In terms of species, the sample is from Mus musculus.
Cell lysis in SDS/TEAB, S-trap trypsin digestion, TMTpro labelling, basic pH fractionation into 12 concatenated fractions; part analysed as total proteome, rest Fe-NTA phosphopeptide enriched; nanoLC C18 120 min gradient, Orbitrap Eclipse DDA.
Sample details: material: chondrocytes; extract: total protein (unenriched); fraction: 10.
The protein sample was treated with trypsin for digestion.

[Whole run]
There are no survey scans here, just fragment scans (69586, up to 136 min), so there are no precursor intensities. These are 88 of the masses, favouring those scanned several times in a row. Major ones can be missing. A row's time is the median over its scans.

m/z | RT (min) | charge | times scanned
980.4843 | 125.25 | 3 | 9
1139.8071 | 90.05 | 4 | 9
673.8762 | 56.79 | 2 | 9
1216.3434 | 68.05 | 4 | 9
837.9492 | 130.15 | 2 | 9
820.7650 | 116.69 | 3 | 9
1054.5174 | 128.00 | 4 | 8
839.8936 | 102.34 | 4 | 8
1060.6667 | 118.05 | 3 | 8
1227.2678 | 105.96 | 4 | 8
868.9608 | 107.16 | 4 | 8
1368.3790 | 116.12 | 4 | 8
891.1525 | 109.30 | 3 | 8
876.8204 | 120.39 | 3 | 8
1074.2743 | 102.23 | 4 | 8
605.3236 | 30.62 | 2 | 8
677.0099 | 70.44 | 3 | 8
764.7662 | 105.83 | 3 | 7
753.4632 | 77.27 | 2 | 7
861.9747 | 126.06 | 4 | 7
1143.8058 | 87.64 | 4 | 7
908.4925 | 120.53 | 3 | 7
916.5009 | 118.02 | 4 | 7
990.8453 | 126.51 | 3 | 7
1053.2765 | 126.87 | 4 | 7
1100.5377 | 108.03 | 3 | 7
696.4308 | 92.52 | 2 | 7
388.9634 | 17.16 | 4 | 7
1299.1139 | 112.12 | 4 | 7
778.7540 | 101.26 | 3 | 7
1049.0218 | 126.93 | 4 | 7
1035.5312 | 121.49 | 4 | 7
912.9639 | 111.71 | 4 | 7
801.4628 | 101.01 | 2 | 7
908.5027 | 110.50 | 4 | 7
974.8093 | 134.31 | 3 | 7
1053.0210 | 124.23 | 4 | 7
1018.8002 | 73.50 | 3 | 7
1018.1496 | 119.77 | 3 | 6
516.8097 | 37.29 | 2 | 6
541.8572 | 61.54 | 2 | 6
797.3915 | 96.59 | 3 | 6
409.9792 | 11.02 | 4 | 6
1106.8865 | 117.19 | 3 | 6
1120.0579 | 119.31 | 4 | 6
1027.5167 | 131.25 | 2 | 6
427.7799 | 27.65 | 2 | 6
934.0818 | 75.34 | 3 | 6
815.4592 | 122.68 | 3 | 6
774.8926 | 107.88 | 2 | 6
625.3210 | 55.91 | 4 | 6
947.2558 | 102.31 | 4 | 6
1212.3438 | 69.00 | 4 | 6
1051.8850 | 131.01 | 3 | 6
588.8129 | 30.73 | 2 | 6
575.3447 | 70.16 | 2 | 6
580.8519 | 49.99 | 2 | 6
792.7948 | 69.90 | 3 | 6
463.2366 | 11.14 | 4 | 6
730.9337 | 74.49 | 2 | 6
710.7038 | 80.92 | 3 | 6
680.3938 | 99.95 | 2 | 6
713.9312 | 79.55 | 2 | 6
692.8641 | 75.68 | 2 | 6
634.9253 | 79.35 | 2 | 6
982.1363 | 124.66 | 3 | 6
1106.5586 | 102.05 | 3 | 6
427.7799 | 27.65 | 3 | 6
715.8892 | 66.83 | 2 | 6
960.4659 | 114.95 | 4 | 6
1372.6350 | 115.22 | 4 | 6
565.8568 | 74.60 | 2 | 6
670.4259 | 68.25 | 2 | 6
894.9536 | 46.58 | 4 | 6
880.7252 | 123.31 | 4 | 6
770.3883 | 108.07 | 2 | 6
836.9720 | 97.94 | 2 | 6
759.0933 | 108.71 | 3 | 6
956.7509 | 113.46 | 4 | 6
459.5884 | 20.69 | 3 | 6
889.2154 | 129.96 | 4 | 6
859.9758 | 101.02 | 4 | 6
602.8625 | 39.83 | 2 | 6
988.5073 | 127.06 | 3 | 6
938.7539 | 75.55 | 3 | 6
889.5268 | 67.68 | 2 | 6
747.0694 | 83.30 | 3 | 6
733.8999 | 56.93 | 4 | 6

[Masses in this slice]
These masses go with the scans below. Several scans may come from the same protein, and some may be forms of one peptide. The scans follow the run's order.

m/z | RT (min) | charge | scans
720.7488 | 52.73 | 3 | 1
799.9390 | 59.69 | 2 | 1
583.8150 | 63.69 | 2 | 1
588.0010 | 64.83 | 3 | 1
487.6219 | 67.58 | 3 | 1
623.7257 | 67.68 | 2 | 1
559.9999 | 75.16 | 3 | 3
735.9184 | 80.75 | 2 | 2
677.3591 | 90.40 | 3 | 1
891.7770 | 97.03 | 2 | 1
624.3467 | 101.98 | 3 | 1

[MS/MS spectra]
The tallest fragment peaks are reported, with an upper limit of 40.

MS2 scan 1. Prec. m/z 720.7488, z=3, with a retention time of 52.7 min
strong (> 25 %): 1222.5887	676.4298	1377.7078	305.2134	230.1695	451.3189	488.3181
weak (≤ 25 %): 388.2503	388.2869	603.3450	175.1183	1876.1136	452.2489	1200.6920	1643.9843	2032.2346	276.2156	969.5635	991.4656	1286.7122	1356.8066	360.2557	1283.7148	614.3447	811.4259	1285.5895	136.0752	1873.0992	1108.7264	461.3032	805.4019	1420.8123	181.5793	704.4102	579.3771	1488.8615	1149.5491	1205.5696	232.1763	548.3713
Ranking:
  [TMTpro]-M[Oxidation]PEM[Oxidation]NIK[TMTpro]PQK[TMTpro]: 99%
From: AHNAK nucleoprotein (Ahnak, E9Q616)
Ions assigned: 676.43: y3; 305.21: cleaved tag; 451.32: y1; 452.25: b1; 614.34: b3-CH4SO; 1108.73: y4; 1420.81: b7-CH4SO; 579.38: y2

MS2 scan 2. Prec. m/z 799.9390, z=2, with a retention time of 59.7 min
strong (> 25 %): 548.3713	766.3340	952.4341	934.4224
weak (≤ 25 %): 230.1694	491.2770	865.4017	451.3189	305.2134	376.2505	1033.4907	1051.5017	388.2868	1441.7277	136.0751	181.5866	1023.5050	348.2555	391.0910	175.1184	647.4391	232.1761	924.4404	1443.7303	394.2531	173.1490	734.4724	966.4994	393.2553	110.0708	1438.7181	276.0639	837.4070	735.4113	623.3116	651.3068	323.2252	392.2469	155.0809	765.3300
Ranking:
  [TMTpro]-ADC[Carbamidomethyl]DVSVPK[TMTpro]: 99%
From: AHNAK nucleoprotein (Ahnak, E9Q616)
Ions assigned: 548.37: y2; 766.33: b4; 952.43: b6; 934.42: b6-H2O; 491.28: b2; 865.40: b5; 451.32: y1; 305.21: cleaved tag; 376.25: b1; 1033.49: b7-H2O; 1051.50: b7; 1023.51: a7; 348.26: a1; 391.09: int(DC[Carbamidomethyl]D); 647.44: y3; 924.44: a6; 734.47: y4; 276.06: int(DC[Carbamidomethyl]); 837.41: a5; 623.31: a3; 651.31: b3

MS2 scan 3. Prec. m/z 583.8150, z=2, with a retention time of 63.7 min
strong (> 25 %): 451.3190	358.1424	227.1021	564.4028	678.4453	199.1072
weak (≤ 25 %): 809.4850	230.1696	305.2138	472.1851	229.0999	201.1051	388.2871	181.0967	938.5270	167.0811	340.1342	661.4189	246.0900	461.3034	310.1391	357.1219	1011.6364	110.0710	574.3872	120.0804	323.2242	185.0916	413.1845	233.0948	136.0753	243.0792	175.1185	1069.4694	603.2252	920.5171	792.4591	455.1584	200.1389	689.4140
Ranking:
  MPEMNIK[TMTpro]: 98%
From: AHNAK nucleoprotein (Ahnak, E9Q616)
Ions assigned: 451.32: y1; 358.14: b3; 227.10: int(PE); 564.40: y2; 678.45: y3; 199.11: int(PE-CO); 809.49: y4; 305.21: cleaved tag; 472.19: int(PEMN); 229.10: b2; 201.11: a2; 938.53: y5; 340.13: b3-H2O; 661.42: y3-NH3; 246.09: int(MN); 603.23: b5; 920.52: y5-H2O; 792.46: y4-NH3

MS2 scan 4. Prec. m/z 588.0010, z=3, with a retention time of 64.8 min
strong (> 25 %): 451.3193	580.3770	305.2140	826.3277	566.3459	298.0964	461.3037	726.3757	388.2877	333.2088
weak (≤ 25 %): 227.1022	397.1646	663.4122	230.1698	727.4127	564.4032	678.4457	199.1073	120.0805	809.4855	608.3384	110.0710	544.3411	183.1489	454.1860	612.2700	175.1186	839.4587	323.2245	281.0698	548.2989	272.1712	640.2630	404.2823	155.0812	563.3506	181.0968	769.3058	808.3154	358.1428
Against scan 3, this peptide measures about 595.37 Da heavier. The peaks in common include that scan's y1, y2, y3 and y4.
Ranking:
  FK[TMTpro]M[Oxidation]PEMNIK[TMTpro]: 98%
From: AHNAK nucleoprotein (Ahnak, E9Q616)
Ions assigned: 451.32: y1; 580.38: b2; 305.21: cleaved tag; 663.41: b3-CH4SO; 727.41: b3; 564.40: y2; 678.45: y3; 120.08: immonium F; 809.49: y4; 563.35: b2-NH3; 358.14: int(PEM)

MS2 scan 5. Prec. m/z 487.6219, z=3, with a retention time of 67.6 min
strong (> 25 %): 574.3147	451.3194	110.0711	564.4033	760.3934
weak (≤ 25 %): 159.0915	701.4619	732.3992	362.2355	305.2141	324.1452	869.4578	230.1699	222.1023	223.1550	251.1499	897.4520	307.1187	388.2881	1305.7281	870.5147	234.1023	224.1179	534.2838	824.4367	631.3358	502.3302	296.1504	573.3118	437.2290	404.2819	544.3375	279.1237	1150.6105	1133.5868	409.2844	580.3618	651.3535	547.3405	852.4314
Ranking:
  [TMTpro]-GPDWHLK[TMTpro]: 99%
From: AHNAK nucleoprotein (Ahnak, E9Q616)
Ions assigned: 574.31: b3; 451.32: y1; 110.07: immonium H; 564.40: y2; 760.39: b4; 159.09: immonium W; 701.46: y3; 732.40: a4; 362.24: b1; 305.21: cleaved tag; 324.15: int(WH); 869.46: a5; 223.16: int(HL-CO); 251.15: int(HL); 897.45: b5; 870.51: y4-NH3; 296.15: int(WH-CO); 437.23: int(WHL)

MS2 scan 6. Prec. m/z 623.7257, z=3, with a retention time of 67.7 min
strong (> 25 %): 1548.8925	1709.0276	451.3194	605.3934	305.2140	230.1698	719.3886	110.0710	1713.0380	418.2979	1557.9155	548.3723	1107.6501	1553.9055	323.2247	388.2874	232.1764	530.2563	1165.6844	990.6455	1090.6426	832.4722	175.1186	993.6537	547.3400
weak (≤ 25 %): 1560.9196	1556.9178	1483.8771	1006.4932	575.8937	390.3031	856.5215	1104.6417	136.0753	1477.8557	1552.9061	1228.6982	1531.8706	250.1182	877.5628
Ranking:
  [TMTpro]-LEGDLK[TMTpro]GPK[TMTpro]: 99%
From: AHNAK nucleoprotein (Ahnak, E9Q616)
Ions assigned: 451.32: y1; 605.39: y3; 305.21: cleaved tag; 719.39: b4; 418.30: b1; 548.37: y2; 832.47: b5; 547.34: b2; 575.89: y5++; 390.30: a1

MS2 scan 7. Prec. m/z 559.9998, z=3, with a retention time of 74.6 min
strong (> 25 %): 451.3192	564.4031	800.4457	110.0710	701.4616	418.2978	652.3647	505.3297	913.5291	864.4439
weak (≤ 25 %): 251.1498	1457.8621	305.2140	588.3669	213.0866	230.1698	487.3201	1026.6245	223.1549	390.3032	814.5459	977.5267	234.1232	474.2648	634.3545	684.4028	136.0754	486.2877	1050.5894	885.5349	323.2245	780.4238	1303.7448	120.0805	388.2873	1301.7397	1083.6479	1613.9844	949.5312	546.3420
Ranking:
  [TMTpro]-ISM[Oxidation]PDLHLK[TMTpro]: 99%
From: AHNAK nucleoprotein (Ahnak, E9Q616)
Ions assigned: 451.32: y1; 564.40: y2; 800.45: b5-CH4SO; 110.07: immonium H; 701.46: y3; 418.30: b1; 652.36: b3; 505.33: b2; 913.53: b6-CH4SO; 864.44: b5; 251.15: int(LH); 305.21: cleaved tag; 588.37: b3-CH4SO; 213.09: int(PD); 487.32: b2-H2O; 1026.62: y6; 223.15: int(LH-CO); 390.30: a1; 814.55: y4; 977.53: b6; 634.35: b3-H2O; 1050.59: b7-CH4SO; 949.53: a6

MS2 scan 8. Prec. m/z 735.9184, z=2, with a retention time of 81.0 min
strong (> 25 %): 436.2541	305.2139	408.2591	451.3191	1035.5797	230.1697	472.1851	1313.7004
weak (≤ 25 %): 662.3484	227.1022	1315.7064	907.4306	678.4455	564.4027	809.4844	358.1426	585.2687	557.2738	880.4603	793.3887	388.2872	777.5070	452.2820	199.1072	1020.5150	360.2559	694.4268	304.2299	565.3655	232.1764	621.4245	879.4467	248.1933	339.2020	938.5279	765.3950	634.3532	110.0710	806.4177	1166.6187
Compared with scan 3, the neutral mass is about 304.21 Da heavier. Recurring here: that scan's y1, y2, y3, y4 and y5. Moved by the same mass: scan 3's b3 to 662.35, b5 to 907.43.
Ranking:
  [TMTpro]-MPEMNIK[TMTpro]: 99%
From: AHNAK nucleoprotein (Ahnak, E9Q616)
Ions assigned: 436.25: b1; 305.21: cleaved tag; 408.26: a1; 451.32: y1; 1035.58: y6; 472.19: int(PEMN); 662.35: b3; 227.10: int(PE); 907.43: b5; 678.45: y3; 564.40: y2; 809.48: y4; 358.14: int(PEM); 585.27: int(PEMNI); 793.39: b4; 199.11: int(PE-CO); 1020.52: b6; 938.53: y5; 765.40: a4; 634.35: a3

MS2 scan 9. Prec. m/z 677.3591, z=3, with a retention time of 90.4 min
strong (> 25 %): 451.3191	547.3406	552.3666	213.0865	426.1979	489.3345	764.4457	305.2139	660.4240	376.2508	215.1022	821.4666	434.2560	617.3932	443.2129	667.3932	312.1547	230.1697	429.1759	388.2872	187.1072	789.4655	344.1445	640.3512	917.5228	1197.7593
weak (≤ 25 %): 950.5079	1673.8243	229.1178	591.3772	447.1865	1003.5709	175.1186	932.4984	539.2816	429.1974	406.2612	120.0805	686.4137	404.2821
Ranking:
  VDIDVPDVNIEGPDTK[TMTpro]: 99%
From: AHNAK nucleoprotein (Ahnak, E9Q616)
Ions assigned: 451.32: y1; 552.37: y2; 426.20: int(PDVN); 764.45: y4; 305.21: cleaved tag; 215.10: b2; 821.47: y5; 443.21: b4; 667.39: y3; 312.15: int(DVP); 187.11: a2; 344.14: int(DID); 950.51: y6; 932.50: y6-H2O; 539.28: int(PDVNI)

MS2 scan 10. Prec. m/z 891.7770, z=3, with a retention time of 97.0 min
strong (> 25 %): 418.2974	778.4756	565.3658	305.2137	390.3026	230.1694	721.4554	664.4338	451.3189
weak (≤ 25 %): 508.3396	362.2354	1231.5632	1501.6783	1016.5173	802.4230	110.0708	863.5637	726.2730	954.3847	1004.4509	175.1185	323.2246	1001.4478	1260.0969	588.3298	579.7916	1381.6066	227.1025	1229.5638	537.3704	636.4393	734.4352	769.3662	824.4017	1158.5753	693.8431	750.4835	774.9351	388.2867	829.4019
Ranking:
  [TMTpro]-GPEVDVDVGDIDIEC[Carbamidomethyl]PEGK[TMTpro] + a sodium ion in place of a proton (+21.982 Da) (site open): 90%
From: AHNAK nucleoprotein (Ahnak, E9Q616)
Ions assigned: 305.21: cleaved tag; 451.32: y1; 508.34: y2; 362.24: b1; 1016.52: b7; 802.42: b5; 588.33: b3; 579.79: y7++; 734.44: y4; 1158.58: y7; 693.84: y9++; 829.40: y12++

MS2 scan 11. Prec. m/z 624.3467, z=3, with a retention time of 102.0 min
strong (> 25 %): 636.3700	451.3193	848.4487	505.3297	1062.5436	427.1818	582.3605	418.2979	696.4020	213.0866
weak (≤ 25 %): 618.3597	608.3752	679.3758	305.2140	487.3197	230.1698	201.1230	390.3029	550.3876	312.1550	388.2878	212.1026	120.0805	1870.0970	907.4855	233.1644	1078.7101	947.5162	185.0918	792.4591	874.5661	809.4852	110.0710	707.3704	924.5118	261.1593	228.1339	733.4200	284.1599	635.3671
Ranking:
  [TMTpro]-ISMPDVDLNMK[TMTpro]: 99%
From: AHNAK nucleoprotein (Ahnak, E9Q616)
Ions assigned: 636.37: b3; 451.32: y1; 848.45: b5; 505.33: b2; 1062.54: b7; 427.18: int(PDVD); 582.36: y2; 418.30: b1; 696.40: y3; 213.09: int(PD); 618.36: b3-H2O; 608.38: a3; 679.38: y3-NH3; 305.21: cleaved tag; 487.32: b2-H2O; 390.30: a1; 312.16: int(PDV); 907.49: y5-NH3; 947.52: b6; 185.09: int(PD-CO); 792.46: y4-NH3; 809.49: y4; 924.51: y5; 228.13: int(LN); 733.42: b4

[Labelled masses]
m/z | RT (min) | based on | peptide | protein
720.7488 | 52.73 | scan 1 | [TMTpro]-M[Oxidation]PEM[Oxidation]NIK[TMTpro]PQK[TMTpro] | Ahnak
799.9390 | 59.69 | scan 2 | [TMTpro]-ADC[Carbamidomethyl]DVSVPK[TMTpro] | Ahnak
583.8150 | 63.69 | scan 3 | MPEMNIK[TMTpro] | Ahnak
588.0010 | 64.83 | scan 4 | FK[TMTpro]M[Oxidation]PEMNIK[TMTpro] | Ahnak
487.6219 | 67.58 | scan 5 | [TMTpro]-GPDWHLK[TMTpro] | Ahnak
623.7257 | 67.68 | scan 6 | [TMTpro]-LEGDLK[TMTpro]GPK[TMTpro] | Ahnak
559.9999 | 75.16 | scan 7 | [TMTpro]-ISM[Oxidation]PDLHLK[TMTpro] | Ahnak
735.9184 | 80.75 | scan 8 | [TMTpro]-MPEMNIK[TMTpro] | Ahnak
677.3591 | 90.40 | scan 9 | VDIDVPDVNIEGPDTK[TMTpro] | Ahnak
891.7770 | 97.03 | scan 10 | [TMTpro]-GPEVDVDVGDIDIEC[Carbamidomethyl]PEGK[TMTpro] plus a sodium ion in place of a proton (+21.982 Da), site not determined | Ahnak
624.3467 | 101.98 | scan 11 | [TMTpro]-ISMPDVDLNMK[TMTpro] | Ahnak

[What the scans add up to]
- Scans 1, 2, 3, 4, 5, 6, 7, 8, 9, 10 and 11: 10 peptides of AHNAK nucleoprotein (Ahnak, E9Q616). These scans cover residues 935-941, 970-978, 1194-1204, 1246-1252, 1308-1316, 1320-1328, 1539-1554, 1562-1571, 1588-1596 and 1729-1747 of its 5656 residues.